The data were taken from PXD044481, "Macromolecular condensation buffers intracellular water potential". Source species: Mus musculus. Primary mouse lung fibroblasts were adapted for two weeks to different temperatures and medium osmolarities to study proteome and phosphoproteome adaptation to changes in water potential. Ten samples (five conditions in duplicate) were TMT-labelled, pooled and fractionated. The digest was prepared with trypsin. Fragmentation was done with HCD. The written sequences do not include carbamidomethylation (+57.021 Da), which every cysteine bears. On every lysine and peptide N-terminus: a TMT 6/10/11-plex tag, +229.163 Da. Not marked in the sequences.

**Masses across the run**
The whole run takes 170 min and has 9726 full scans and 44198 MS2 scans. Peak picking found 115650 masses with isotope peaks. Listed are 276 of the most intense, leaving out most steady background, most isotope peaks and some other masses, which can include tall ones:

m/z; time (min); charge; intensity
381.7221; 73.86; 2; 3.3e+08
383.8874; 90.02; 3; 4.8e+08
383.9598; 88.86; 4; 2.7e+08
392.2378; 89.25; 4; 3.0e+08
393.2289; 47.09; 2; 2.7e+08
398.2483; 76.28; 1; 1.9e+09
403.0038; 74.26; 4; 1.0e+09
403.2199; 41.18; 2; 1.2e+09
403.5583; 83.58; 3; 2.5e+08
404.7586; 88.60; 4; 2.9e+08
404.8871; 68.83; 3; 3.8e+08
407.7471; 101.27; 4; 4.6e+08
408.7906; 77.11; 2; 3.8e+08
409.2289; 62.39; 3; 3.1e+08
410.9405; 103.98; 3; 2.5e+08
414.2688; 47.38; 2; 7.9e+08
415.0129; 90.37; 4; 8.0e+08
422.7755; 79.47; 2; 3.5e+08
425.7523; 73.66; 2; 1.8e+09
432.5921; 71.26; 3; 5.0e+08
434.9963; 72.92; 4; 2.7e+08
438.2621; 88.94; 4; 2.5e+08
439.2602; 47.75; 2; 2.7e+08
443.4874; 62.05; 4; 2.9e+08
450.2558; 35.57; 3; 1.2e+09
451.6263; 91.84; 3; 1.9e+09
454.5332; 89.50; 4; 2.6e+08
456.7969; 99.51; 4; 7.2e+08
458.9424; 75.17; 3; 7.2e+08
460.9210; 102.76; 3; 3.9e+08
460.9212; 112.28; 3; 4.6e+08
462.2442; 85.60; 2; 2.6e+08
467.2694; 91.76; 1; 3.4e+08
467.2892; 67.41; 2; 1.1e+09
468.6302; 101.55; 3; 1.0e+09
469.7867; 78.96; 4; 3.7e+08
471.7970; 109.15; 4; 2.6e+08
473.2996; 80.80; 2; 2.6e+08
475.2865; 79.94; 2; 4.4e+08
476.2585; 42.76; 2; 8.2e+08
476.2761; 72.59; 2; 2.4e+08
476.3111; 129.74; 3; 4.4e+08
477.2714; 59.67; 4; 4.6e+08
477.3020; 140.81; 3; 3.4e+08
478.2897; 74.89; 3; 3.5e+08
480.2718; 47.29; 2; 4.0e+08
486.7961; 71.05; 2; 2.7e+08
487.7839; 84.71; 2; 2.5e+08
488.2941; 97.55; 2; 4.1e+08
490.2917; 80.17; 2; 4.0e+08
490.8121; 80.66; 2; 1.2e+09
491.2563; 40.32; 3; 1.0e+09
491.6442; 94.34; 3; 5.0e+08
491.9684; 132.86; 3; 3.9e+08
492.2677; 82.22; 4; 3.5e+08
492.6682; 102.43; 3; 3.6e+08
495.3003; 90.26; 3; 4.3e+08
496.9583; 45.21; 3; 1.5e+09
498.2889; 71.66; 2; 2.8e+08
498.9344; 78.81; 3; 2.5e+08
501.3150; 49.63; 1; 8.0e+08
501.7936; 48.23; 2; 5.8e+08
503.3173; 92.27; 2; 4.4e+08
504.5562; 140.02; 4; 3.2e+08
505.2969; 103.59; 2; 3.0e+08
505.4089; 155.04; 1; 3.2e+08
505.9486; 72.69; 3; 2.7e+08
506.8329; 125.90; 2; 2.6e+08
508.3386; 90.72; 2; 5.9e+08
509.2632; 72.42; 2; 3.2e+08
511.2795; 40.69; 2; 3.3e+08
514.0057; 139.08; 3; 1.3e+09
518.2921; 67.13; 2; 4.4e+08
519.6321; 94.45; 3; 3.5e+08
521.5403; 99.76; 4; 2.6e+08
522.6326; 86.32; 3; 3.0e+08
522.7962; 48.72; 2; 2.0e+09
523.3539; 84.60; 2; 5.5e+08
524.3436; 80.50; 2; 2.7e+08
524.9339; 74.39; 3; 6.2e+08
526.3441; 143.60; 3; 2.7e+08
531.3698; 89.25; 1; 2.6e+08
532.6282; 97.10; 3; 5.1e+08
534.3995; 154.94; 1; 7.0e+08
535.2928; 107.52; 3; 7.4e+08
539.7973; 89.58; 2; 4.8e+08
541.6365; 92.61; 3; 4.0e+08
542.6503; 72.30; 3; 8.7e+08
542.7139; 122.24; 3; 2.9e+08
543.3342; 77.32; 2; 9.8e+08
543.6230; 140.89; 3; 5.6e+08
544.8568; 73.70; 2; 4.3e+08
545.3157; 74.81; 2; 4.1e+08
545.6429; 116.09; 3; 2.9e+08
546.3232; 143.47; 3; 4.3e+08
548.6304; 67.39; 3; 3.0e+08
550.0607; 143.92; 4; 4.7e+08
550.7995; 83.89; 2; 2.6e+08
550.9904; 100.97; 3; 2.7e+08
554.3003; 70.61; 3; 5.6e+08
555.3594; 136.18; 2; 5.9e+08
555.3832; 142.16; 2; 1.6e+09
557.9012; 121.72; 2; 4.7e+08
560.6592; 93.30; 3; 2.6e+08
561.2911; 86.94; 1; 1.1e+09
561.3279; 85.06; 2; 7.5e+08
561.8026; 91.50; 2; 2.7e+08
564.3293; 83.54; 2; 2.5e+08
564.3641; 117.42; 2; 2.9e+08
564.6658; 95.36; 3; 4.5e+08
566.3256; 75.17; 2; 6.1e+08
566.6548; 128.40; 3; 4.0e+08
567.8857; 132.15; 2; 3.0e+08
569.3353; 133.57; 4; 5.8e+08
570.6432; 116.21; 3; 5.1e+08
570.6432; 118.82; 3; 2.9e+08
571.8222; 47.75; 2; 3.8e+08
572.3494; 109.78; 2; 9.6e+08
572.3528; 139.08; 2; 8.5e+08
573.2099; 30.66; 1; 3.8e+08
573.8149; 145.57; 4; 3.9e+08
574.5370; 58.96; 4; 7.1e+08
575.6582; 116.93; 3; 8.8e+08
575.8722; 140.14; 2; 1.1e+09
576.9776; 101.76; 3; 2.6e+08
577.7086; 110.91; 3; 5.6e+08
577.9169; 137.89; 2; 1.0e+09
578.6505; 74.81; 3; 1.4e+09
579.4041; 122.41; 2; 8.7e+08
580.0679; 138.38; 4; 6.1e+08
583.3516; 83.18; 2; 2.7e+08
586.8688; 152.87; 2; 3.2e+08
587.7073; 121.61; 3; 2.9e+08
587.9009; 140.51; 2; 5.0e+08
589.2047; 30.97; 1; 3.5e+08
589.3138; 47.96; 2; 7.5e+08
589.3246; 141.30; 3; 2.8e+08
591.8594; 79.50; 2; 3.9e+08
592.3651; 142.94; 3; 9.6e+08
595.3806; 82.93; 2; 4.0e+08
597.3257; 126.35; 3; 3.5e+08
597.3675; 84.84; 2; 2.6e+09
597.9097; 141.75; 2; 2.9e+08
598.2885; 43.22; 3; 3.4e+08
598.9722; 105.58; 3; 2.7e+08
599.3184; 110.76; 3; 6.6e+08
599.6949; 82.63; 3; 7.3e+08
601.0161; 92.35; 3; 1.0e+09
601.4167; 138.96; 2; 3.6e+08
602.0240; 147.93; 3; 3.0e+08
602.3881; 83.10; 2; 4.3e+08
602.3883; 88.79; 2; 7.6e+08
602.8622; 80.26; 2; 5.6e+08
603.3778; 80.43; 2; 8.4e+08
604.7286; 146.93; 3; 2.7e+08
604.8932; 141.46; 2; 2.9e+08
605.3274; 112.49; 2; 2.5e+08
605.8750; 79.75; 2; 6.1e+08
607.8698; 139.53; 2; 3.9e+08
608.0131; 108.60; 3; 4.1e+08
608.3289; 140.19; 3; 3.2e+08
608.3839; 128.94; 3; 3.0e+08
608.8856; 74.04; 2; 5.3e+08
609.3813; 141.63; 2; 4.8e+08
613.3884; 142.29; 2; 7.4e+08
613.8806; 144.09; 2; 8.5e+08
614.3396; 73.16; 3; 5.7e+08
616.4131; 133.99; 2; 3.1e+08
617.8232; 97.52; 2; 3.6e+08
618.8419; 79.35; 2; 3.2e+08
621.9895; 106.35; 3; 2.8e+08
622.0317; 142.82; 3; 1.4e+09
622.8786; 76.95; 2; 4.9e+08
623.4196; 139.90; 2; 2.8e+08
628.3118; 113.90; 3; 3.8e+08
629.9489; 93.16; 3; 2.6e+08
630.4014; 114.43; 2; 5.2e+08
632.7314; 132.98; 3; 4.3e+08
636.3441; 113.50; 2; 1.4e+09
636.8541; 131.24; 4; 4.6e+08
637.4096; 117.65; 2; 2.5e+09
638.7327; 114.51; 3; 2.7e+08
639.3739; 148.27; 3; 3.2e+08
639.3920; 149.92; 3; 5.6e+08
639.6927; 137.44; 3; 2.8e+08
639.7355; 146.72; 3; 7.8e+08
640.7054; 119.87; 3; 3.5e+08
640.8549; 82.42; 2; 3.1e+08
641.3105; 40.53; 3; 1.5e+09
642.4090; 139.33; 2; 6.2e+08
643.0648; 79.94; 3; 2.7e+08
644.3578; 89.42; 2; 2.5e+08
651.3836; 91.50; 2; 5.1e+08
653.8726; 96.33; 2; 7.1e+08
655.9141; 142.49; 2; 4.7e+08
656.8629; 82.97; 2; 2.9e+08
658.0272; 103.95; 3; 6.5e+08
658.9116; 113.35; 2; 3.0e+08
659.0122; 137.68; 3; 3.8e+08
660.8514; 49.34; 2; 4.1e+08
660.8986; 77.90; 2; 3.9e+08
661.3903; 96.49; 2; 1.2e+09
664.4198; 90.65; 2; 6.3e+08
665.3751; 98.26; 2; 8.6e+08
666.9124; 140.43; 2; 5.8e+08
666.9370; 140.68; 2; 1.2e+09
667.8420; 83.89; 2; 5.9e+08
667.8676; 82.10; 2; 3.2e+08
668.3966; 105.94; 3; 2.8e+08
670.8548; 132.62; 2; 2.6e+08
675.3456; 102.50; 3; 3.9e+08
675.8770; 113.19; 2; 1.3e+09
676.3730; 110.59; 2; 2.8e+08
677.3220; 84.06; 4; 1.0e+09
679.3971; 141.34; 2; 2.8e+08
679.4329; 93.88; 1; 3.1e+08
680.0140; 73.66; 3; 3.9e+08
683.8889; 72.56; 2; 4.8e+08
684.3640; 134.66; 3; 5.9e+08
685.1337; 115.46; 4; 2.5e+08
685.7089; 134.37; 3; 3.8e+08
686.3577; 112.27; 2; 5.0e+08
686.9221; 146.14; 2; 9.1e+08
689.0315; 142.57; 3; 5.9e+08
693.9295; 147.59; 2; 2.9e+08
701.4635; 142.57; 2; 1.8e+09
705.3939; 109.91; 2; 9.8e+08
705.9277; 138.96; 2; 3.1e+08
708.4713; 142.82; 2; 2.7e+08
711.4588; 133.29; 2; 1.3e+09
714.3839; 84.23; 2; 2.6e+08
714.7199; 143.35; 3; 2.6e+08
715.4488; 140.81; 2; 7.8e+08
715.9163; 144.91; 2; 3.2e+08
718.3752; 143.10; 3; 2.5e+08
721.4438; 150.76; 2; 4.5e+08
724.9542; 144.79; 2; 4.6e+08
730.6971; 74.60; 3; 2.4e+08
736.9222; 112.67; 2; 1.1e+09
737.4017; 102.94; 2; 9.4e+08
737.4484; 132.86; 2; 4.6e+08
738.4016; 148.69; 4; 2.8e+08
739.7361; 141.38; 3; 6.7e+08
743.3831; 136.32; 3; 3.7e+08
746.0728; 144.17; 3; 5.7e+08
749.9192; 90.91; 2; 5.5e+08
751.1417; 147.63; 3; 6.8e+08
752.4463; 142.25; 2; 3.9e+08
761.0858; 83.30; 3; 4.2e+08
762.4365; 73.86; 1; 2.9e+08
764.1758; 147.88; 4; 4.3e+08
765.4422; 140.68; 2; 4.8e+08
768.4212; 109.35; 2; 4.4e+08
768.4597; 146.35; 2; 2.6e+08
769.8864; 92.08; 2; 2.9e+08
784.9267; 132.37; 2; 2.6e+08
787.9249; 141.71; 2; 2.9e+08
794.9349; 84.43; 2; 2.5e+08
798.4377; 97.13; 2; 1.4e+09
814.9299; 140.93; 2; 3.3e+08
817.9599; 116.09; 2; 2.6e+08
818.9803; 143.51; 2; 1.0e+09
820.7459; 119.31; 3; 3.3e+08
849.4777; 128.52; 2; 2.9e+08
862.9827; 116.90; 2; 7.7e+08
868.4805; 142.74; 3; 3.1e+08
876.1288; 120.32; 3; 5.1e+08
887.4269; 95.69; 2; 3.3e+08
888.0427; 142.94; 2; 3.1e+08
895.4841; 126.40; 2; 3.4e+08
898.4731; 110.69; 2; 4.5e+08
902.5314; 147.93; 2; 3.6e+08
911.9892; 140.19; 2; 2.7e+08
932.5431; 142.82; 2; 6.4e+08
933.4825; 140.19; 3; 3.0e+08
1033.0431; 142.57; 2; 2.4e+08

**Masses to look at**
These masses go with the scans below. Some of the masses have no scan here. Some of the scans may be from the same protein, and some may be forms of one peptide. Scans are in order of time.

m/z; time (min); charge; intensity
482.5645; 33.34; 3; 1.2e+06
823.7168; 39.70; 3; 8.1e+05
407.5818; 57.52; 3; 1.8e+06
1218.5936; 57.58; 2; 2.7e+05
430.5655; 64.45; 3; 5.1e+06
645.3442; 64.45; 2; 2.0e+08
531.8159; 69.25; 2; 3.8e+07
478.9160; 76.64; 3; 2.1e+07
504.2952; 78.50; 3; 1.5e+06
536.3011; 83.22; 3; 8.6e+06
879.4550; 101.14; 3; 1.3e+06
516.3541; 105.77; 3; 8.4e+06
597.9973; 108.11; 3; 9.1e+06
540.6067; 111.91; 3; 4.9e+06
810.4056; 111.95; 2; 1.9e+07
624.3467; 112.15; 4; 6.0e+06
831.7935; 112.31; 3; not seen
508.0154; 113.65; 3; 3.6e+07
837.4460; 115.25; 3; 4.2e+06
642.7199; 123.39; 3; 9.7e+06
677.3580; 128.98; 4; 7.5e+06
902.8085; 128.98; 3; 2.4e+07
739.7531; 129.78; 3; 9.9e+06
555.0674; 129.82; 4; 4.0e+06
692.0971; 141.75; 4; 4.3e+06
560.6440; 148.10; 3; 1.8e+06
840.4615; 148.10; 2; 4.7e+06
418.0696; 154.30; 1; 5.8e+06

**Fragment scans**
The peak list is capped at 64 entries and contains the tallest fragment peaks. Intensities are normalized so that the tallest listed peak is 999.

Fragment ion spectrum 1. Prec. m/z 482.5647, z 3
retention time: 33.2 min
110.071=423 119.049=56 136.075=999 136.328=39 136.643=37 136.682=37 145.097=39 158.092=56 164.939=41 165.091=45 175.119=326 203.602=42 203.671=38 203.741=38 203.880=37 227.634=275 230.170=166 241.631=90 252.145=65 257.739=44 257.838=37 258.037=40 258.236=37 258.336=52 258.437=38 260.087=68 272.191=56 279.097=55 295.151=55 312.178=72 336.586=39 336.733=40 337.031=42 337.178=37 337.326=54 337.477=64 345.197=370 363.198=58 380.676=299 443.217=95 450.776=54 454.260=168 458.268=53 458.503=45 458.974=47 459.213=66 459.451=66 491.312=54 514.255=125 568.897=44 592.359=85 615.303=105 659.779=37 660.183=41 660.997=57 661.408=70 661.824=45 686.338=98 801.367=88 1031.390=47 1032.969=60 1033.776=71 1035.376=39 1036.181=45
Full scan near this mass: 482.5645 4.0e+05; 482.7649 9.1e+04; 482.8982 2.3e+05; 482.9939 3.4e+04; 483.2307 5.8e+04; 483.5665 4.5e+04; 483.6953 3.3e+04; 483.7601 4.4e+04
Proposed sequence: DHYDATAMHR
Confidence in the match: 0.99
Marked peaks: 136.075 -> immonium Y, 110.071 -> immonium H, 345.197 -> b1, 175.119 -> y1, 380.676 -> b4++, 454.260 -> a2, 230.170 -> cleaved tag, 514.255 -> y4, 615.303 -> y5, 686.338 -> y6, 443.217 -> y3, 241.631 -> b2++, 801.367 -> y7, 312.178 -> y2, 158.092 -> y1-NH3, 279.097 -> internal YD, 295.151 -> y2-NH3

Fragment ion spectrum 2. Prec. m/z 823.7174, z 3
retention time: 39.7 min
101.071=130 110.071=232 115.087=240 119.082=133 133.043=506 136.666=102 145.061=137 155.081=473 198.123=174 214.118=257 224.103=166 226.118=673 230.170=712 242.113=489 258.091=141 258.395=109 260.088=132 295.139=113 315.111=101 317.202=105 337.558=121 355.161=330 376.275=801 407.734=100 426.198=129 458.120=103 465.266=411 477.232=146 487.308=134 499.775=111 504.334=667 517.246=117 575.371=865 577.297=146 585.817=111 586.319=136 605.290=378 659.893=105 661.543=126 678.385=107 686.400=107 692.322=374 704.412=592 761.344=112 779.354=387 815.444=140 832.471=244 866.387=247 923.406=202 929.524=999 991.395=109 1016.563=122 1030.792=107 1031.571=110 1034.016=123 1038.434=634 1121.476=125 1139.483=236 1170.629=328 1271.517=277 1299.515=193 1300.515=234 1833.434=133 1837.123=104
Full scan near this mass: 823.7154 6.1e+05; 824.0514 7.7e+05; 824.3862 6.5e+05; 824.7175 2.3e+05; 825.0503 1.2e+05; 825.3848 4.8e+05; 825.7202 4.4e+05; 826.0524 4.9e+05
Proposed sequence: SCQSSSGDTCPGSPQEAQK
Confidence in the match: 0.99
Marked peaks: 929.524 -> y6, 575.371 -> y3, 376.275 -> y1, 230.170 -> cleaved tag, 226.118 -> internal PQ, 504.334 -> y2, 1038.434 -> b8, 704.412 -> y4, 133.043 -> immonium C(cam), 242.113 -> internal PGS, 155.081 -> internal PG, 465.266 -> y6++, 779.354 -> b5, 605.290 -> b3, 692.322 -> b4, 355.161 -> internal PQE, 1170.629 -> y9, 1271.517 -> a10, 866.387 -> b6, 832.471 -> y5, 1139.483 -> b9, 1300.515 -> b10 M+1, 923.406 -> b7, 1299.515 -> b10, 198.123 -> internal PQ-CO, 224.103 -> internal PGS-H2O, 477.232 -> b2, 577.297 -> a3, 258.091 -> internal CP, 815.444 -> y5-NH3, 145.061 -> internal SG, 586.319 -> y9++ M+1, 487.308 -> y2-NH3, 260.088 -> internal SGD, 101.071 -> immonium Q, 426.198 -> internal PQEA, 1121.476 -> b9-H2O, 1016.563 -> y7, 761.344 -> b5-H2O, 499.775 -> y7-H2O++, 585.817 -> y9++, 686.400 -> y4-H2O, 317.202 -> b1, 315.111 -> internal CPG, 407.734 -> y5-H2O++

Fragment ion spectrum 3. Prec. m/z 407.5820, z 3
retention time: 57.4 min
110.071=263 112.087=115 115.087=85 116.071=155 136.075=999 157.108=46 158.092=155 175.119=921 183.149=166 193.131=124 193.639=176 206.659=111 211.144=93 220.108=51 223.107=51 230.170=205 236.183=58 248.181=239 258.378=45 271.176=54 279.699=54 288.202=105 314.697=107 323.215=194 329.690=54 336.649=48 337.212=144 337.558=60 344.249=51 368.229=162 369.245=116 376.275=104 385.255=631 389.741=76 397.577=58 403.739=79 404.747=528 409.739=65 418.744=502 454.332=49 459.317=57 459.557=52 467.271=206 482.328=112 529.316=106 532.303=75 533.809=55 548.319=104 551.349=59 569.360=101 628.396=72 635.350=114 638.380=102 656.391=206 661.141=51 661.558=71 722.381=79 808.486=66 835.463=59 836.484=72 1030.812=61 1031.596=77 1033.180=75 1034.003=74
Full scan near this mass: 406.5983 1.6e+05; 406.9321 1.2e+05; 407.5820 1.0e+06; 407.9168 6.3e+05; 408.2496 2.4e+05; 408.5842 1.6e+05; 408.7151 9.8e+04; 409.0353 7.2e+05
Proposed sequence: RLSSYPIR
Confidence in the match: 0.99
Marked peaks: 136.075 -> immonium Y, 175.119 -> y1, 385.255 -> y3, 418.744 -> b5++, 467.271 -> b6++, 656.391 -> b4-NH3, 230.170 -> cleaved tag, 193.639 -> b1++, 183.149 -> internal PI-CO, 368.229 -> y3-NH3, 158.092 -> y1-NH3, 337.212 -> b4++, 193.131 -> y3++, 112.087 -> immonium R-NH3, 635.350 -> y5, 482.328 -> b2-NH3, 288.202 -> y2, 548.319 -> y4, 569.360 -> b3-NH3, 211.144 -> internal PI, 722.381 -> y6, 836.484 -> b5, 808.486 -> a5, 409.739 -> b5-H2O++, 835.463 -> y7, 271.176 -> y2-NH3, 157.108 -> y1-H2O

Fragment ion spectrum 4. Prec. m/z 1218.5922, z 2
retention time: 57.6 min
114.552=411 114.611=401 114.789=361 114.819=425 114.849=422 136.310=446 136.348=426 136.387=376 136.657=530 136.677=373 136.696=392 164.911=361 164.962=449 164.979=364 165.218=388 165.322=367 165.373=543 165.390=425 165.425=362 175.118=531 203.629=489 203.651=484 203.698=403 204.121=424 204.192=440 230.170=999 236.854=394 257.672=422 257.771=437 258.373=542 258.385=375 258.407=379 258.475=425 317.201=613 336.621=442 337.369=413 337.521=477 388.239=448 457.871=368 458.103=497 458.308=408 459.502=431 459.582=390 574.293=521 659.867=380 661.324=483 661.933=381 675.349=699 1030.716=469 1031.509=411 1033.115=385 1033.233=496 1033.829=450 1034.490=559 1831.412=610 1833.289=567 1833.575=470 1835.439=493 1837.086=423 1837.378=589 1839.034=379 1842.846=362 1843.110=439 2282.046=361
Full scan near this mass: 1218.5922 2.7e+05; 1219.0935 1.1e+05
Proposed sequence: SAGTETGSNINANSELSPSAGSR
Confidence in the match: 0.90
Marked peaks: 230.170 -> cleaved tag, 675.349 -> b5, 317.201 -> b1, 1034.490 -> b9, 175.118 -> y1, 574.293 -> y6, 661.324 -> y7, 388.239 -> b2

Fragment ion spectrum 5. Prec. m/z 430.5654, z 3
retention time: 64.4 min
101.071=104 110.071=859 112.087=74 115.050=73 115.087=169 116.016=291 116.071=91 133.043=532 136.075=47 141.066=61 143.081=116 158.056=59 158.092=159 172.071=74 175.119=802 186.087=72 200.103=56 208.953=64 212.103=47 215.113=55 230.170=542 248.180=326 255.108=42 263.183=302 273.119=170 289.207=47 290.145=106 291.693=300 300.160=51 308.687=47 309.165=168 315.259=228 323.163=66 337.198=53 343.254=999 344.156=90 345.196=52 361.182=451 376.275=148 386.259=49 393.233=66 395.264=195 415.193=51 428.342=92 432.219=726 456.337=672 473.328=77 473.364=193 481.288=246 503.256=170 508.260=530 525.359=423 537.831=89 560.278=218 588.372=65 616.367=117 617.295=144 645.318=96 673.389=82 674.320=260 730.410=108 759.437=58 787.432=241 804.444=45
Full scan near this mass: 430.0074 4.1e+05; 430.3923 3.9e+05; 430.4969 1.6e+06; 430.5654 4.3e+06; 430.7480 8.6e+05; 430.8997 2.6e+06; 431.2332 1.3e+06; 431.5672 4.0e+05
Proposed sequence: LLCGGGAAADR
Confidence in the match: 0.99
Marked peaks: 343.254 -> b1, 175.119 -> y1, 432.219 -> y4, 456.337 -> b2, 230.170 -> cleaved tag, 133.043 -> immonium C(cam), 361.182 -> y3, 674.320 -> y8, 787.432 -> b6, 315.259 -> a1, 560.278 -> y6, 503.256 -> y5, 273.119 -> y2-NH3, 115.087 -> internal AA-CO, 158.092 -> y1-NH3, 617.295 -> y7, 616.367 -> b3, 143.081 -> internal AA, 730.410 -> b5, 290.145 -> y2, 428.342 -> a2, 344.156 -> y3-NH3, 673.389 -> b4, 172.071 -> internal GGG, 112.087 -> immonium R-NH3, 115.050 -> internal GG, 186.087 -> internal GGA, 588.372 -> a3, 759.437 -> a6, 200.103 -> internal GAA, 415.193 -> y4-NH3

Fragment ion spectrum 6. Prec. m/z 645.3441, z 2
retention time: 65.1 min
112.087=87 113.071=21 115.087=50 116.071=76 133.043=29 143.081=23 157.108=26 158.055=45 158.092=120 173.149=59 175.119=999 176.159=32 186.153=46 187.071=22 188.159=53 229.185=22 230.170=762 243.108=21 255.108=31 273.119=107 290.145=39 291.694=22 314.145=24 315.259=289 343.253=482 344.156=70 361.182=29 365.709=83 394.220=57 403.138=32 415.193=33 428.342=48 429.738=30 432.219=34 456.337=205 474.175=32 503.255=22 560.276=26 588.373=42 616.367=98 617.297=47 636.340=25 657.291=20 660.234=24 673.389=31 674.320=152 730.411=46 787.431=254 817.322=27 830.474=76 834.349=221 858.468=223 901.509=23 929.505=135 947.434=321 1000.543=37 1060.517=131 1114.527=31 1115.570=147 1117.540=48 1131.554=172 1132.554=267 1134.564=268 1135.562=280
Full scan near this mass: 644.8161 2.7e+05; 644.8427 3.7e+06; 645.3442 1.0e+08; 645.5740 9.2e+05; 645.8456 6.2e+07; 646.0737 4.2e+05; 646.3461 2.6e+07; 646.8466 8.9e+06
The same neutral mass as scan 5, at another charge. Recurring here: scan 5's y1, y2, y3, y4, y5, y6, y7 and y8.
Proposed sequence: LLCGGGAAADR
Confidence in the match: 0.99
Marked peaks: 175.119 -> y1, 230.170 -> cleaved tag, 343.253 -> b1, 947.434 -> y10, 315.259 -> a1, 787.431 -> b6, 858.468 -> b7, 834.349 -> y9, 456.337 -> b2, 674.320 -> y8, 1115.570 -> b10, 929.505 -> b8, 158.092 -> y1-NH3, 273.119 -> y2-NH3, 616.367 -> b3, 112.087 -> immonium R-NH3, 830.474 -> a7, 344.156 -> y3-NH3, 115.087 -> internal AA-CO, 428.342 -> a2, 617.297 -> y7, 730.411 -> b5, 588.373 -> a3, 290.145 -> y2, 1000.543 -> b9, 432.219 -> y4, 415.193 -> y4-NH3, 673.389 -> b4, 361.182 -> y3, 133.043 -> immonium C(cam), 817.322 -> y9-NH3, 560.276 -> y6, 157.108 -> y1-H2O, 636.340 -> precursor-H2O++, 143.081 -> internal AA, 901.509 -> a8, 187.071 -> internal AD, 503.255 -> y5, 243.108 -> internal GGGA, 657.291 -> y8-NH3

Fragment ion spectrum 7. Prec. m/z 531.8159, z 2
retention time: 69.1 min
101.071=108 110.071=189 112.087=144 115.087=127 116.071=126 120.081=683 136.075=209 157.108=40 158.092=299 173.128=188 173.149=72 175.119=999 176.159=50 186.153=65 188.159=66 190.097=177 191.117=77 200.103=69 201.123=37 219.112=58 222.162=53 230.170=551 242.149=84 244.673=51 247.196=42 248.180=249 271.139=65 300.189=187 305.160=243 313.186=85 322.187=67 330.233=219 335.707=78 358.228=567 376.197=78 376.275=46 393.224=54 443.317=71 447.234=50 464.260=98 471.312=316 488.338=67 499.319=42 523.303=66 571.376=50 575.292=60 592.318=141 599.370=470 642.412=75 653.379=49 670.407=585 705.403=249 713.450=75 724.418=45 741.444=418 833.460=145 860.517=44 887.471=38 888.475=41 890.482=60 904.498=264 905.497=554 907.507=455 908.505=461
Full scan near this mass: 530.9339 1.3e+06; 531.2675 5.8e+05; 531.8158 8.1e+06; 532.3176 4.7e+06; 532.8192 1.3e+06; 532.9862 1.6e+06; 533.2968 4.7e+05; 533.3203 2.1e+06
Proposed sequence: QIQAAFR
Confidence in the match: 0.99
Marked peaks: 175.119 -> y1, 120.081 -> immonium F, 670.407 -> b4, 358.228 -> b1, 230.170 -> cleaved tag, 599.370 -> b3, 741.444 -> b5, 471.312 -> b2, 158.092 -> y1-NH3, 705.403 -> y6, 305.160 -> y2-NH3, 330.233 -> a1, 112.087 -> immonium R-NH3, 592.318 -> y5, 101.071 -> immonium Q, 464.260 -> y4, 313.186 -> internal IQA, 242.149 -> internal IQ, 376.197 -> y3-NH3, 191.117 -> internal AF-CO, 713.450 -> a5, 642.412 -> a4, 443.317 -> a2, 200.103 -> internal QA, 322.187 -> y2, 523.303 -> precursor-NH3++, 271.139 -> internal QAA, 575.292 -> y5-NH3, 219.112 -> internal AF, 393.224 -> y3, 447.234 -> y4-NH3, 571.376 -> a3, 653.379 -> b4-NH3, 724.418 -> b5-NH3, 157.108 -> y1-H2O

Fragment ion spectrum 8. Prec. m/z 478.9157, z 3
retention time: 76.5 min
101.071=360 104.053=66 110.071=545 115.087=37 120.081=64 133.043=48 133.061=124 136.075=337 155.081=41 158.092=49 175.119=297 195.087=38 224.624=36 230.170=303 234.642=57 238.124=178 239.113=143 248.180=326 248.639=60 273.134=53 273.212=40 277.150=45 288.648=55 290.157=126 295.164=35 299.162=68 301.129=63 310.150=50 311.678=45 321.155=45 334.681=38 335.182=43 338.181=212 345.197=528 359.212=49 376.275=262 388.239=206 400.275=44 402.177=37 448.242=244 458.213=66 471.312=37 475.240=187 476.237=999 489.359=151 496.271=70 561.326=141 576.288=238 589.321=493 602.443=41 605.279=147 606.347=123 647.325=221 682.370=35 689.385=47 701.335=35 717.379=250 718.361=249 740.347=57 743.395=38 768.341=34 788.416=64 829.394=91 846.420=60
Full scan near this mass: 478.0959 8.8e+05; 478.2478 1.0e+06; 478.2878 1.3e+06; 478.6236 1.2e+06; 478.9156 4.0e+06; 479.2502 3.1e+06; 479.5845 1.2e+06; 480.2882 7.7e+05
Proposed sequence: DMLQAATHYR
Confidence in the match: 0.99
Marked peaks: 476.237 -> b2, 110.071 -> immonium H, 345.197 -> b1, 589.321 -> b3, 101.071 -> immonium Q, 136.075 -> immonium Y, 230.170 -> cleaved tag, 175.119 -> y1, 717.379 -> b4, 718.361 -> y6, 448.242 -> a2, 576.288 -> y4, 647.325 -> y5, 338.181 -> y2, 475.240 -> y3, 238.124 -> y3++, 239.113 -> internal TH, 561.326 -> a3, 829.394 -> y7-NH3, 104.053 -> immonium M, 458.213 -> y3-NH3, 788.416 -> b5, 301.129 -> internal HY, 846.420 -> y7, 288.648 -> y4++, 273.134 -> internal HY-CO, 310.150 -> internal ATH, 158.092 -> y1-NH3, 689.385 -> a4, 321.155 -> y2-NH3, 402.177 -> internal THY, 701.335 -> y6-NH3

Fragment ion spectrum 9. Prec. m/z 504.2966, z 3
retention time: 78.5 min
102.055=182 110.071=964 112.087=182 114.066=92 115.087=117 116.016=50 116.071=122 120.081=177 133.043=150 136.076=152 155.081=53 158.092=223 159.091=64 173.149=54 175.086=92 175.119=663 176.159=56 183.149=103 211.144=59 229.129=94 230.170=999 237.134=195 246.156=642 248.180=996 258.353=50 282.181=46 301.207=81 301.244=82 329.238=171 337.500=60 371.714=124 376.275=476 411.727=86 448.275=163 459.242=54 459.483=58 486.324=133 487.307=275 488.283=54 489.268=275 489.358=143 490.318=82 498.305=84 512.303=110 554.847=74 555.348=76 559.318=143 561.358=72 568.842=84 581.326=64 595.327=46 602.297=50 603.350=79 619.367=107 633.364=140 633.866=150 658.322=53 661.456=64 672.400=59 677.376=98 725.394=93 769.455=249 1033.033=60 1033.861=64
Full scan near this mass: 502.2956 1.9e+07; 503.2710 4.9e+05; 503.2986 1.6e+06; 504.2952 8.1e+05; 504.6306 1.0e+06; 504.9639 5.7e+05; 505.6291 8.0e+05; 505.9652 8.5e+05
Proposed sequence: VCPRPLALEAR
Confidence in the match: 0.99
Marked peaks: 230.170 -> cleaved tag, 175.119 -> y1, 246.156 -> y2, 489.268 -> b2, 769.455 -> y7, 158.092 -> y1-NH3, 112.087 -> immonium R-NH3, 102.055 -> immonium E, 329.238 -> b1, 633.866 -> b9++ M+1, 133.043 -> immonium C(cam), 559.318 -> y5, 633.364 -> b9++, 371.714 -> b4++, 512.303 -> b7++, 229.129 -> y2-NH3, 725.394 -> b4-NH3, 411.727 -> b5-NH3++, 568.842 -> b8++, 301.244 -> a1, 672.400 -> y6, 488.283 -> y4, 282.181 -> internal PLA

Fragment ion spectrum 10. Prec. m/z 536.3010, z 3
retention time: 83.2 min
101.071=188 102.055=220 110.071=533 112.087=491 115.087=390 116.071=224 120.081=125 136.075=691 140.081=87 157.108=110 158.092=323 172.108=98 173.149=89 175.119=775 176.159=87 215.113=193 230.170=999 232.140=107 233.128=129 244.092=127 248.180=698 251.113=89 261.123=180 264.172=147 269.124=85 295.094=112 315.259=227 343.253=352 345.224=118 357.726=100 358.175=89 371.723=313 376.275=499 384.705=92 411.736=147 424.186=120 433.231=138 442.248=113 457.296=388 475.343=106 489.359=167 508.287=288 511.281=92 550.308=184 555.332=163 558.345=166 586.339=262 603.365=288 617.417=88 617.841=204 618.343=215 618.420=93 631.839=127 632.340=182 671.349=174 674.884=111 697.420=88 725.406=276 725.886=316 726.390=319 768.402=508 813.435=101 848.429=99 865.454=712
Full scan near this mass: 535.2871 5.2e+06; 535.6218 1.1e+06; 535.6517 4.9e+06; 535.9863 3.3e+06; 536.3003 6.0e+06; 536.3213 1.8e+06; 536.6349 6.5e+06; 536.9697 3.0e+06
Proposed sequence: INERPPYYLGR
Confidence in the match: 0.99
Marked peaks: 230.170 -> cleaved tag, 175.119 -> y1, 865.454 -> y7, 136.075 -> immonium Y, 768.402 -> y6, 112.087 -> immonium R-NH3, 457.296 -> b2, 343.253 -> b1, 158.092 -> y1-NH3, 371.723 -> b4++, 508.287 -> y4, 725.406 -> b4-NH3, 586.339 -> b3, 315.259 -> a1, 102.055 -> immonium E, 215.113 -> y2-NH3, 550.308 -> b7++, 632.340 -> b8++ M+1, 261.123 -> internal PY, 671.349 -> y5, 558.345 -> a3, 411.736 -> b5-NH3++, 433.231 -> y7++, 233.128 -> internal PY-CO, 244.092 -> internal NE, 631.839 -> b8++, 424.186 -> internal PYY, 345.224 -> y3, 157.108 -> y1-H2O, 232.140 -> y2, 848.429 -> y7-NH3, 384.705 -> y6++, 511.281 -> y8++, 358.175 -> internal PPY

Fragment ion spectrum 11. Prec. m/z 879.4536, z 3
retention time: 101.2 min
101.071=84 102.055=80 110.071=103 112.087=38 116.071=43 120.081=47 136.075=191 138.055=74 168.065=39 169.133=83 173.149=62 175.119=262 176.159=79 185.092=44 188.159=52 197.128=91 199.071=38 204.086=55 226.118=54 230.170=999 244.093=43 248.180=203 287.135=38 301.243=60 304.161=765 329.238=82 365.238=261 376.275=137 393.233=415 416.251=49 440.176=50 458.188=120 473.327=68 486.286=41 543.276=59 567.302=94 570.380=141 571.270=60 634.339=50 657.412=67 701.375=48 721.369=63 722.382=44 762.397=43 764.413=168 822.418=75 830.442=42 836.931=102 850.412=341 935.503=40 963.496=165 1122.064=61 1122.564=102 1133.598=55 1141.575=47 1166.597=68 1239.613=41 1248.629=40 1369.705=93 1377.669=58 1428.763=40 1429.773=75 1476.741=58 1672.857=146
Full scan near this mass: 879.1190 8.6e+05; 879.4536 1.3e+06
Proposed sequence: not identified

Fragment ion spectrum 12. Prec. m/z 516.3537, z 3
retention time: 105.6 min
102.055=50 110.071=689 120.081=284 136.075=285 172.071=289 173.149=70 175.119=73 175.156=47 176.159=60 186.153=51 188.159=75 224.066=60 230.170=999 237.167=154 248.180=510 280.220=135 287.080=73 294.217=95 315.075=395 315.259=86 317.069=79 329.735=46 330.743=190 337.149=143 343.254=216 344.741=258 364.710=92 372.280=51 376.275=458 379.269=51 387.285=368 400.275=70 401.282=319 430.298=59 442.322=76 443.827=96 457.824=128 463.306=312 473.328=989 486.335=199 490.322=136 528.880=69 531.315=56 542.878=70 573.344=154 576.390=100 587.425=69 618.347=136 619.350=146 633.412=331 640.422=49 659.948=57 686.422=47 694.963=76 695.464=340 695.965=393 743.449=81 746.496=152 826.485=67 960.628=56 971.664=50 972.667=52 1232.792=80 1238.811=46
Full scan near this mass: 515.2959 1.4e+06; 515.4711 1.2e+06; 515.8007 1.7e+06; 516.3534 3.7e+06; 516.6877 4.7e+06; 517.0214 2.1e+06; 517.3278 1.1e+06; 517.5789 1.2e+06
Proposed sequence: KTLLGLSK
Confidence in the match: 0.99
Marked peaks: 230.170 -> cleaved tag, 376.275 -> y1, 633.412 -> y4, 401.282 -> b3++, 463.306 -> y2, 344.741 -> b2++, 486.335 -> b5++, 746.496 -> y5, 457.824 -> b4++, 576.390 -> y3, 294.217 -> b1++, 542.878 -> b6++, 587.425 -> b1, 430.298 -> y6++, 960.628 -> y7, 972.667 -> b5 M+1, 971.664 -> b5

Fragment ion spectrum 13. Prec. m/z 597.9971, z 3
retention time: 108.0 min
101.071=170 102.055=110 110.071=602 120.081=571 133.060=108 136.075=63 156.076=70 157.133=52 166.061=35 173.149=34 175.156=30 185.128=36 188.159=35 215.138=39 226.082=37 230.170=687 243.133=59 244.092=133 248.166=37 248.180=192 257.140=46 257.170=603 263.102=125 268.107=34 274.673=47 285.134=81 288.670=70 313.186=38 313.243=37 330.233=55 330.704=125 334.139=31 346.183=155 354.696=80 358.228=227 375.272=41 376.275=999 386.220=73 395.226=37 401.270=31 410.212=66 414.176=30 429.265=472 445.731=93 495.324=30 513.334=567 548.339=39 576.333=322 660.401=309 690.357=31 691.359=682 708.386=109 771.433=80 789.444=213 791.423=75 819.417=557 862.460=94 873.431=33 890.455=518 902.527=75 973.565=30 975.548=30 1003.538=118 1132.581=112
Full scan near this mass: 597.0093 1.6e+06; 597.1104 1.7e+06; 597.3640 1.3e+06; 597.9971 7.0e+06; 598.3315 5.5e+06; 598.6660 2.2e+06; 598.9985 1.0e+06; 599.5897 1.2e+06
Proposed sequence: QAFDQALEFHK
Confidence in the match: 0.99
Marked peaks: 376.275 -> y1, 230.170 -> cleaved tag, 691.359 -> b4, 257.170 -> y2++, 110.071 -> immonium H, 120.081 -> immonium F, 513.334 -> y2, 819.417 -> b5, 890.455 -> b6, 429.265 -> b2, 576.333 -> b3, 660.401 -> y3, 358.228 -> b1, 789.444 -> y4, 101.071 -> immonium Q, 244.092 -> internal DQ, 330.704 -> y3++, 263.102 -> internal FD, 1003.538 -> b7, 1132.581 -> b8, 102.055 -> immonium E, 862.460 -> a6, 285.134 -> internal FH, 771.433 -> y4-H2O, 791.423 -> a5, 902.527 -> y5, 386.220 -> y4-H2O++, 243.133 -> internal LE, 330.233 -> a1, 157.133 -> internal AL-CO, 257.140 -> internal FH-CO, 548.339 -> a3, 215.138 -> internal LE-CO, 313.186 -> internal QAL, 395.226 -> y4++, 185.128 -> internal AL, 873.431 -> b6-NH3, 334.139 -> internal AFD, 401.270 -> a2, 414.176 -> internal EFH, 975.548 -> a7, 495.324 -> y2-H2O, 973.565 -> y6

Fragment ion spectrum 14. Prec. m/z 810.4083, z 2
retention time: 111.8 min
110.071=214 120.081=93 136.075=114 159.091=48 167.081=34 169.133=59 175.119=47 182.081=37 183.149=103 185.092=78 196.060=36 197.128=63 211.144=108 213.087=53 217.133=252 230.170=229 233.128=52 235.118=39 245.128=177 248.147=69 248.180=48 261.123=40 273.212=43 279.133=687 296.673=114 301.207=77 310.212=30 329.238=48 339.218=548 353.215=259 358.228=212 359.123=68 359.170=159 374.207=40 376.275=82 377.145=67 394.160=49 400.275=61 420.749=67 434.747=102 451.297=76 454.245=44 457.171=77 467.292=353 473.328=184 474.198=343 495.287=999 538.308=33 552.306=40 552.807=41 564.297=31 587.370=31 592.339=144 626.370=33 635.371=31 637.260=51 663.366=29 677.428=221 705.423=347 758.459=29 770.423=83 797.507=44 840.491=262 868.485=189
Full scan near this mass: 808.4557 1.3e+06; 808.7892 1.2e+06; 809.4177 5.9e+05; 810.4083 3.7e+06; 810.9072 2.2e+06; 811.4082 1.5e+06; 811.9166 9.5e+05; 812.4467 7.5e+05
Proposed sequence: AGHPLYPFNDPY
Confidence in the match: 0.99
Marked peaks: 495.287 -> b3, 279.133 -> y2, 467.292 -> a3, 705.423 -> b5, 474.198 -> internal PFND, 840.491 -> a6, 217.133 -> internal PF-CO, 230.170 -> cleaved tag, 677.428 -> a5, 110.071 -> immonium H, 358.228 -> b2, 868.485 -> b6, 245.128 -> internal PF, 359.170 -> internal PFN, 592.339 -> b4, 136.075 -> immonium Y, 211.144 -> internal PL, 183.149 -> internal PL-CO, 434.747 -> b6++, 120.081 -> immonium F, 185.092 -> internal DP-CO, 301.207 -> b1, 377.145 -> internal FND, 213.087 -> internal DP, 637.260 -> y5-H2O, 394.160 -> y3, 273.212 -> a1, 374.207 -> internal PLY, 261.123 -> y2-H2O, 235.118 -> internal HP, 182.081 -> y1

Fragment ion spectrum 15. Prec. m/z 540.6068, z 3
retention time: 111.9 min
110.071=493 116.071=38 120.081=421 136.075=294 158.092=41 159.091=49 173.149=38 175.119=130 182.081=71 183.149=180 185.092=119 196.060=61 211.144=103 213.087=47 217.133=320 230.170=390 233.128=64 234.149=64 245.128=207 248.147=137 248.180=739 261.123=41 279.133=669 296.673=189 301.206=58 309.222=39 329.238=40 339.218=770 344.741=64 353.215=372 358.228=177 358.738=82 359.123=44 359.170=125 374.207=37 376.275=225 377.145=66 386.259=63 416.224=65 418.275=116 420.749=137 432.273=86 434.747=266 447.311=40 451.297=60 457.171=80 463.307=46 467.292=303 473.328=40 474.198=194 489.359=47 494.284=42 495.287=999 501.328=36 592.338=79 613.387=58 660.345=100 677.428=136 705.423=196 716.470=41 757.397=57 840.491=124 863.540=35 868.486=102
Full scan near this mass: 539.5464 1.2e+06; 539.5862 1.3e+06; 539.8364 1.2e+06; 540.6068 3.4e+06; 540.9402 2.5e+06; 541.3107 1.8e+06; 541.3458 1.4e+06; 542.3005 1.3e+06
The same neutral mass as scan 14, in a different charge state and at about the same time. The peaks in common include that scan's b2, b3, b4, b5, b6, b6++, y1 and y2.
Proposed sequence: AGHPLYPFNDPY
Confidence in the match: 0.99
Marked peaks: 495.287 -> b3, 279.133 -> y2, 110.071 -> immonium H, 120.081 -> immonium F, 230.170 -> cleaved tag, 353.215 -> b5++, 217.133 -> internal PF-CO, 467.292 -> a3, 136.075 -> immonium Y, 434.747 -> b6++, 245.128 -> internal PF, 705.423 -> b5, 474.198 -> internal PFND, 296.673 -> b4++, 183.149 -> internal PL-CO, 358.228 -> b2, 248.147 -> b3++, 677.428 -> a5, 359.170 -> internal PFN, 840.491 -> a6, 185.092 -> internal DP-CO, 211.144 -> internal PL, 868.486 -> b6, 592.338 -> b4, 182.081 -> y1, 377.145 -> internal FND, 301.206 -> b1, 213.087 -> internal DP, 261.123 -> y2-H2O, 374.207 -> internal PLY

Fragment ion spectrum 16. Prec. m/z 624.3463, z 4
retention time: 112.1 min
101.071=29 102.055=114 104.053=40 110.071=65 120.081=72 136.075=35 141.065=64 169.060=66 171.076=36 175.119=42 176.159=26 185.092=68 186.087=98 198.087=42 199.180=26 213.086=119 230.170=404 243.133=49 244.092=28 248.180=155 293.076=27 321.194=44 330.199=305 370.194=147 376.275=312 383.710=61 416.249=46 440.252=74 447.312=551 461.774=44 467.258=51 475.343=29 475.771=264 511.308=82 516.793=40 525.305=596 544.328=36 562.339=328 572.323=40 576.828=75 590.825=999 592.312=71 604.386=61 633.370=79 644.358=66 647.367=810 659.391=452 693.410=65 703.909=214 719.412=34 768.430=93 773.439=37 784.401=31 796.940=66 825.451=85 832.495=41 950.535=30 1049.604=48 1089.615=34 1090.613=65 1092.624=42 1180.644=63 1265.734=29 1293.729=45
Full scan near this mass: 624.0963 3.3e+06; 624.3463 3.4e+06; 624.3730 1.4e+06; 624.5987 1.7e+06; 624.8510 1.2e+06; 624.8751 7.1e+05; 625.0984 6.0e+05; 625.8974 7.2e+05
Proposed sequence: NRHEIAVMLLEGGANPDAK isolated at M+1
Confidence in the match: 0.99
Marked peaks: 590.825 -> b8++, 647.367 -> b9++, 525.305 -> b7++, 447.312 -> y2, 659.391 -> y4, 230.170 -> cleaved tag, 562.339 -> y3, 376.275 -> y1, 330.199 -> y4++, 475.771 -> b6++, 703.909 -> b10++, 213.086 -> internal PD, 102.055 -> immonium E, 186.087 -> internal AN, 768.430 -> b11++, 825.451 -> b13++, 440.252 -> b5++, 592.312 -> y10-NH3++, 185.092 -> internal PD-CO, 796.940 -> b12++, 110.071 -> immonium H, 1180.644 -> b8, 383.710 -> b4++, 467.258 -> b6-NH3++, 243.133 -> internal EI, 1049.604 -> b7, 1293.729 -> b9, 321.194 -> y4-H2O++, 104.053 -> immonium M, 516.793 -> b7-NH3++, 773.439 -> y5, 544.328 -> y3-H2O, 950.535 -> b6, 1265.734 -> a9, 244.092 -> internal EGG

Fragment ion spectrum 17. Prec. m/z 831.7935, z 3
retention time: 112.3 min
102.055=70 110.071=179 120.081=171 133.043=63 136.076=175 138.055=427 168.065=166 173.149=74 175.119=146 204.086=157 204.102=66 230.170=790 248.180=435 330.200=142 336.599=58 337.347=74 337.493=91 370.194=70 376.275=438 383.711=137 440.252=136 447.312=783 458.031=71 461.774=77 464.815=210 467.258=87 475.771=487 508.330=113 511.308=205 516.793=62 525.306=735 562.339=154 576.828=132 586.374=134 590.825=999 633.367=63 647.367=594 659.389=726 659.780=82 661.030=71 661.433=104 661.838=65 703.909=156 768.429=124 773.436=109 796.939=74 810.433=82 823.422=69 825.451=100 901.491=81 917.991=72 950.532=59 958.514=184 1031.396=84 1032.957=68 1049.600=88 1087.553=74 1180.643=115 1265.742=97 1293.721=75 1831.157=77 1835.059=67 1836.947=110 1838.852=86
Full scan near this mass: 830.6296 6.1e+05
Proposed sequence: NRHEIAVMLLEGGANPDAK
Confidence in the match: 0.99
Marked peaks: 590.825 -> b8++, 230.170 -> cleaved tag, 447.312 -> y2, 525.306 -> b7++, 659.389 -> y4, 647.367 -> b9++, 475.771 -> b6++, 376.275 -> y1, 958.514 -> y8, 110.071 -> immonium H, 703.909 -> b10++, 562.339 -> y3, 330.200 -> y4++, 383.711 -> b4++, 440.252 -> b5++, 768.429 -> b11++, 1180.643 -> b8, 773.436 -> y5, 825.451 -> b13++, 1049.600 -> b7, 467.258 -> b6-NH3++, 901.491 -> y7, 1293.721 -> b9, 796.939 -> b12++, 1087.553 -> y9, 917.991 -> b15++, 102.055 -> immonium E, 516.793 -> b7-NH3++, 950.532 -> b6

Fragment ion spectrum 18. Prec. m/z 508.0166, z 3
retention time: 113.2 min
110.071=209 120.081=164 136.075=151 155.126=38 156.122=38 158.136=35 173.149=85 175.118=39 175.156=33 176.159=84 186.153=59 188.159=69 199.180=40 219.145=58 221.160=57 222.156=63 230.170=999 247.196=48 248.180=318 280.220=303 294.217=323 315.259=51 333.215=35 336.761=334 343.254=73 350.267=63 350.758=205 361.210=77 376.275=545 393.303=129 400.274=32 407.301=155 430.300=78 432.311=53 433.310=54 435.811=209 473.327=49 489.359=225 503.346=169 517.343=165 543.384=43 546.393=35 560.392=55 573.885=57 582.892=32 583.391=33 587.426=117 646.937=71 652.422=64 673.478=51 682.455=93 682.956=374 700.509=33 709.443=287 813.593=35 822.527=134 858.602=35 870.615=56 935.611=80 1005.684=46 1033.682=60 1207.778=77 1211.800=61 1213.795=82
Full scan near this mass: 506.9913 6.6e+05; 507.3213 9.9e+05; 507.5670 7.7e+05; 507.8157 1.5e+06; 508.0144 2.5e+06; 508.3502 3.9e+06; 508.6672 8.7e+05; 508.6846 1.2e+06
Proposed sequence: KILGYIK
Confidence in the match: 0.60
Could also be: KLLGYLK, probability 0.35
The sequence fits with Ile and with Leu.
Marked peaks for the first candidate: 230.170 -> cleaved tag, 376.275 -> y1, 294.217 -> b1++, 709.443 -> y4, 489.359 -> y2, 435.811 -> b4++, 350.758 -> b2++, 517.343 -> b5++, 407.301 -> b3++, 136.075 -> immonium Y, 822.527 -> y5, 587.426 -> b1, 935.611 -> y6, 652.422 -> y3, 1033.682 -> b5, 573.885 -> b6++, 870.615 -> b4, 1005.684 -> a5, 813.593 -> b3, 700.509 -> b2

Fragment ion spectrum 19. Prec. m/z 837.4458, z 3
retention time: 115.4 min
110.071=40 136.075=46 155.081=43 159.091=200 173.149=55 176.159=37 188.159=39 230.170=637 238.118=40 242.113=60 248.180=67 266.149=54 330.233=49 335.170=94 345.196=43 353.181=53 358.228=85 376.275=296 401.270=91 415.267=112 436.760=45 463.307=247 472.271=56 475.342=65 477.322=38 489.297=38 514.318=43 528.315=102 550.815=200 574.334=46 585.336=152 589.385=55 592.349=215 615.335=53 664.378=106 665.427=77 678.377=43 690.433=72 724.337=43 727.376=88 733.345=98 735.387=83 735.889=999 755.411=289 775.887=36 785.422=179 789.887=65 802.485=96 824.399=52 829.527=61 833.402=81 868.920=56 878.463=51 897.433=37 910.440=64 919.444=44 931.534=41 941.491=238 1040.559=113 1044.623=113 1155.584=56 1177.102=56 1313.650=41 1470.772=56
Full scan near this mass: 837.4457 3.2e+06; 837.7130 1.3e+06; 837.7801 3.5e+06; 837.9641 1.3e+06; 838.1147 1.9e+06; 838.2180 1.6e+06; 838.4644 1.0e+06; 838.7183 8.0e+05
Proposed sequence: QNKPENWDVWYESK
Confidence in the match: 0.99
Marked peaks: 735.889 -> b8++, 230.170 -> cleaved tag, 376.275 -> y1, 755.411 -> y4, 463.307 -> y2, 941.491 -> y5, 592.349 -> y3, 159.091 -> immonium W, 785.422 -> b9++, 585.336 -> b6++, 1040.559 -> y6, 415.267 -> b3++, 528.315 -> b5++, 727.376 -> b8-NH3++, 358.228 -> b1, 829.527 -> b3, 1470.772 -> b8, 1155.584 -> y7, 472.271 -> b2, 878.463 -> b10++, 330.233 -> a1, 136.075 -> immonium Y, 574.334 -> y3-H2O, 678.377 -> b7++

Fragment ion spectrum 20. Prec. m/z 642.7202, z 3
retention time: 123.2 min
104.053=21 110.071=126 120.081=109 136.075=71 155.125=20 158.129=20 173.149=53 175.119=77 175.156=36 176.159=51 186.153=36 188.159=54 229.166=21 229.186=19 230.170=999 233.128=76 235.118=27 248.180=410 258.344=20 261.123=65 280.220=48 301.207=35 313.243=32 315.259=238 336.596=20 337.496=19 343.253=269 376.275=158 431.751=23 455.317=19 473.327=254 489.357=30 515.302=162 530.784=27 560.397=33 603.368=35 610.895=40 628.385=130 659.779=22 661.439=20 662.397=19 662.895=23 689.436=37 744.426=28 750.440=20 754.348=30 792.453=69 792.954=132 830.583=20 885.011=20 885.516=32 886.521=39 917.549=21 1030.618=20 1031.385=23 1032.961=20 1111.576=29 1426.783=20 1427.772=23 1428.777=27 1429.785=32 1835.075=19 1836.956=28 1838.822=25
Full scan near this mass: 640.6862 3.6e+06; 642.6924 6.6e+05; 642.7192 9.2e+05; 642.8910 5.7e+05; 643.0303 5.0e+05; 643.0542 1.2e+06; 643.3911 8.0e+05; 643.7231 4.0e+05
Proposed sequence: LPYFNTMKPK
Confidence in the match: 0.99
Marked peaks: 230.170 -> cleaved tag, 343.253 -> b1, 473.327 -> y2, 315.259 -> a1, 376.275 -> y1, 120.081 -> immonium F, 136.075 -> immonium Y, 792.453 -> y9++, 603.368 -> b3, 662.895 -> y7++ M+1, 104.053 -> immonium M, 750.440 -> b4, 830.583 -> y3, 662.397 -> y7++, 455.317 -> y2-H2O

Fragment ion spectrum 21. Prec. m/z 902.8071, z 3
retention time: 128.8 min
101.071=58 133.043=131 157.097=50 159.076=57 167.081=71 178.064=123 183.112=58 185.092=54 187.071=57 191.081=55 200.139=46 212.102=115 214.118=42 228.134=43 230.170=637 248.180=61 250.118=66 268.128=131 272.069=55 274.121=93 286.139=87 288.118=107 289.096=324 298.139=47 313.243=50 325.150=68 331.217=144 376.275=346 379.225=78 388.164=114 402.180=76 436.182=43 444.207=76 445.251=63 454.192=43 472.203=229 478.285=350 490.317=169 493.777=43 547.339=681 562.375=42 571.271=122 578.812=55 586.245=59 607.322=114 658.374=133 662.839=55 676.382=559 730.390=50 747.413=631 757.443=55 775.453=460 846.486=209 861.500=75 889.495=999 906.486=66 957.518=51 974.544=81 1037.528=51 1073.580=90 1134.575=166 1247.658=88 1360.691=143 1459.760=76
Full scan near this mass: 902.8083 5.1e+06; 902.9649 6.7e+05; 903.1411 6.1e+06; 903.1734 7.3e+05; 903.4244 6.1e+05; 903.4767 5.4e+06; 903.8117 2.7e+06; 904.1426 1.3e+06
Proposed sequence: TFPTVNPSTGEVICQVAEGNK
Confidence in the match: 0.99
Marked peaks: 889.495 -> b6, 547.339 -> y3, 230.170 -> cleaved tag, 747.413 -> y5, 676.382 -> b4, 775.453 -> b5, 478.285 -> b2, 376.275 -> y1, 289.096 -> internal CQ, 472.203 -> internal PSTGE, 846.486 -> y6, 490.317 -> y2, 1134.575 -> y8, 331.217 -> b1, 1360.691 -> b11, 658.374 -> b4-H2O, 268.128 -> internal PST-H2O, 133.043 -> immonium C(cam), 571.271 -> internal PSTGEV, 212.102 -> internal NP, 388.164 -> internal CQV, 288.118 -> internal TGE, 274.121 -> internal IC, 1073.580 -> b8, 1247.658 -> y9, 286.139 -> internal PST, 974.544 -> y7, 1459.760 -> b12, 402.180 -> internal ICQ, 861.500 -> a6, 167.081 -> internal PS-H2O, 101.071 -> immonium Q, 159.076 -> internal TG, 187.071 -> internal GE, 757.443 -> b5-H2O, 185.092 -> internal PS, 957.518 -> y7-NH3, 730.390 -> y5-NH3, 157.097 -> internal PS-CO, 200.139 -> internal QV-CO, 228.134 -> internal QV, 214.118 -> internal VN

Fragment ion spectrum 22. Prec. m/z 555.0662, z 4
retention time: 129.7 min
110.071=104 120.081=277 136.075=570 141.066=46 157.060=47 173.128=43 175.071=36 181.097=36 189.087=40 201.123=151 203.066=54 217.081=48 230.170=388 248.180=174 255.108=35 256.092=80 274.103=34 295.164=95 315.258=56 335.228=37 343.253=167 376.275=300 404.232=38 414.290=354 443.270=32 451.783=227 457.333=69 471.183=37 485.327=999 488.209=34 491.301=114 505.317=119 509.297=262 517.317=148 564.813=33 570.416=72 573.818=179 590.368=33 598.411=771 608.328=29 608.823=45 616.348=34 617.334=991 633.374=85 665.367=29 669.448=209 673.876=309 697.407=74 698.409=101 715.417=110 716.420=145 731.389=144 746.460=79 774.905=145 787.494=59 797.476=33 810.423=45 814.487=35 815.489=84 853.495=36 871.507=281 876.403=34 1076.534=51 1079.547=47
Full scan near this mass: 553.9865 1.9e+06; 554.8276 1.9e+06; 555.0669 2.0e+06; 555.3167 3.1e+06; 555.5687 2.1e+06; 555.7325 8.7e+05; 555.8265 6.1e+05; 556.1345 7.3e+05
Proposed sequence: LAALASDISEDRLQEK
Confidence in the match: 0.99
Marked peaks: 485.327 -> b3, 617.334 -> y8++, 598.411 -> b4, 230.170 -> cleaved tag, 414.290 -> b2, 673.876 -> y9++, 376.275 -> y1, 871.507 -> b7, 509.297 -> y6++, 451.783 -> y5++, 669.448 -> b5, 573.818 -> y7++, 343.253 -> b1, 201.123 -> internal IS, 774.905 -> y11++, 731.389 -> y10++, 505.317 -> y2, 633.374 -> y3, 256.092 -> internal ASD-H2O, 746.460 -> y4, 570.416 -> a4, 457.333 -> a3, 315.258 -> a1, 203.066 -> internal SD, 217.081 -> internal SE, 810.423 -> y12++, 608.823 -> y8-NH3++, 173.128 -> internal IS-CO, 189.087 -> internal SE-CO, 853.495 -> b7-H2O, 175.071 -> internal SD-CO, 616.348 -> y3-NH3, 488.209 -> internal SEDR, 274.103 -> internal ASD, 564.813 -> y7-H2O++, 443.270 -> y5-NH3++, 608.328 -> y8-H2O++, 665.367 -> y9-NH3++

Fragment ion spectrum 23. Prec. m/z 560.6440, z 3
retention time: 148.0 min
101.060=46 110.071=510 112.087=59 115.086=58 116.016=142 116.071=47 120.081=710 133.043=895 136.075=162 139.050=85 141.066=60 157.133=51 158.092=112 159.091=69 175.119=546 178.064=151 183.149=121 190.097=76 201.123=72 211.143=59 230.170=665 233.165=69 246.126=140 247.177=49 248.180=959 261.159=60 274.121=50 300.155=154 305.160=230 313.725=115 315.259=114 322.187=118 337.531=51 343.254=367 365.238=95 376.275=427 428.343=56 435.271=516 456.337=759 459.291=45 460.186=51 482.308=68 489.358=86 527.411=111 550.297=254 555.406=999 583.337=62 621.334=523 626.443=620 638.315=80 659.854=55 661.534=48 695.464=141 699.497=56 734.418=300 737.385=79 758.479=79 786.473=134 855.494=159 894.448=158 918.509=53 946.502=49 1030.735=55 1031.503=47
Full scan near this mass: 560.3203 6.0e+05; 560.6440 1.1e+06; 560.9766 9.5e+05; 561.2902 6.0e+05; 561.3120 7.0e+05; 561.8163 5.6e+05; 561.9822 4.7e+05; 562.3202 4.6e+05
Proposed sequence: LLVACCLADIFR
Confidence in the match: 0.99
Marked peaks: 555.406 -> b3, 133.043 -> immonium C(cam), 456.337 -> b2, 120.081 -> immonium F, 230.170 -> cleaved tag, 626.443 -> b4, 175.119 -> y1, 621.334 -> y5, 435.271 -> y3, 343.254 -> b1, 734.418 -> y6, 550.297 -> y4, 305.160 -> y2-NH3, 894.448 -> y7, 300.155 -> internal LAD, 246.126 -> internal CL-CO, 786.473 -> b5, 322.187 -> y2, 315.259 -> a1, 158.092 -> y1-NH3, 527.411 -> a3, 758.479 -> a5, 233.165 -> internal IF-CO, 261.159 -> internal IF, 112.087 -> immonium R-NH3, 428.343 -> a2, 918.509 -> a6, 460.186 -> internal CLAD, 274.121 -> internal CL, 946.502 -> b6

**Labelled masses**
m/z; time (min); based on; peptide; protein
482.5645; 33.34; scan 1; DHYDATAMHR; Psmd10
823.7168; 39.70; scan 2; SCQSSSGDTCPGSPQEAQK; Cilp2
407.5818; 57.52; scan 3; RLSSYPIR; Nup133
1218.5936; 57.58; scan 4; SAGTETGSNINANSELSPSAGSR; Pds5a
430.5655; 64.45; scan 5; LLCGGGAAADR; Aldh2
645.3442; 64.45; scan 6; LLCGGGAAADR; Aldh2
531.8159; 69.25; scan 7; QIQAAFR; Rpsa
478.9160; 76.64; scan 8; DMLQAATHYR; Nup133
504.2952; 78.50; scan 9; VCPRPLALEAR; Cilp2
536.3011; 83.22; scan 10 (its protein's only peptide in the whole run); INERPPYYLGR; Dus3l (rests on one peptide)
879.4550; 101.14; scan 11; unlabelled; -
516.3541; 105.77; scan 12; KTLLGLSK; Nup133
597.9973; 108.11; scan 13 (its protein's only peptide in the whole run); QAFDQALEFHK; Arid4b (rests on one peptide)
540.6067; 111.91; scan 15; AGHPLYPFNDPY; Akr1a1
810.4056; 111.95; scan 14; AGHPLYPFNDPY; Akr1a1
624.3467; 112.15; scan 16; NRHEIAVMLLEGGANPDAK isolated at M+1; Psmd10
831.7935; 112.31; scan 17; NRHEIAVMLLEGGANPDAK; Psmd10
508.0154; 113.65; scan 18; KILGYIK (I or L uncertain); Aldh2 (or a close relative)
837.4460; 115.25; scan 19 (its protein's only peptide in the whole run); QNKPENWDVWYESK; Dipk2a (rests on one peptide)
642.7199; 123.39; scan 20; LPYFNTMKPK; Cdk12 (or a close relative)
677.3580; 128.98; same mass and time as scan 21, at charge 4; TFPTVNPSTGEVICQVAEGNK; Aldh2
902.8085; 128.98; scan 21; TFPTVNPSTGEVICQVAEGNK; Aldh2
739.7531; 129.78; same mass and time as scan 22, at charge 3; LAALASDISEDRLQEK; Nup133
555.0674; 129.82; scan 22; LAALASDISEDRLQEK; Nup133
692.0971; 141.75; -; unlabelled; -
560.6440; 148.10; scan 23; LLVACCLADIFR; Pds5a (or a close relative)
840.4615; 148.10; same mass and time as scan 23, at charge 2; LLVACCLADIFR; Pds5a (or a close relative)
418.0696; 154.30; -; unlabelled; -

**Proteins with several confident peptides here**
- Scans 1, 16 and 17: 2 peptides of 26S proteasome non-ATPase regulatory subunit 10 (Psmd10, Q9Z2X2). These scans cover residues 117-145 of its 231 residues.
- Scans 2 and 9: 2 peptides of Cartilage intermediate layer protein 2 (Cilp2, D3Z7H8). These scans cover residues 89-99 and 172-190 of its 1162 residues.
- Scans 3, 8, 12 and 22: 4 peptides of Nuclear pore complex protein Nup133 (Nup133, Q8R0G9). These scans cover residues 622-629, 733-742 and 967-990 of its 1155 residues.
- Scans 4 and 23: 2 peptides of Sister chromatid cohesion protein PDS5 homolog A (Pds5a, Q6A026). These scans cover residues 87-98 and 1158-1180 of its 1332 residues. 1 of the peptides could also come from a close relative.
- Scans 5, 6, 18 and 21: 3 peptides of Aldehyde dehydrogenase, mitochondrial (Aldh2, P47738). These scans cover residues 55-75, 371-377 and 386-396 of its 519 residues. 1 of the peptides could also come from a close relative.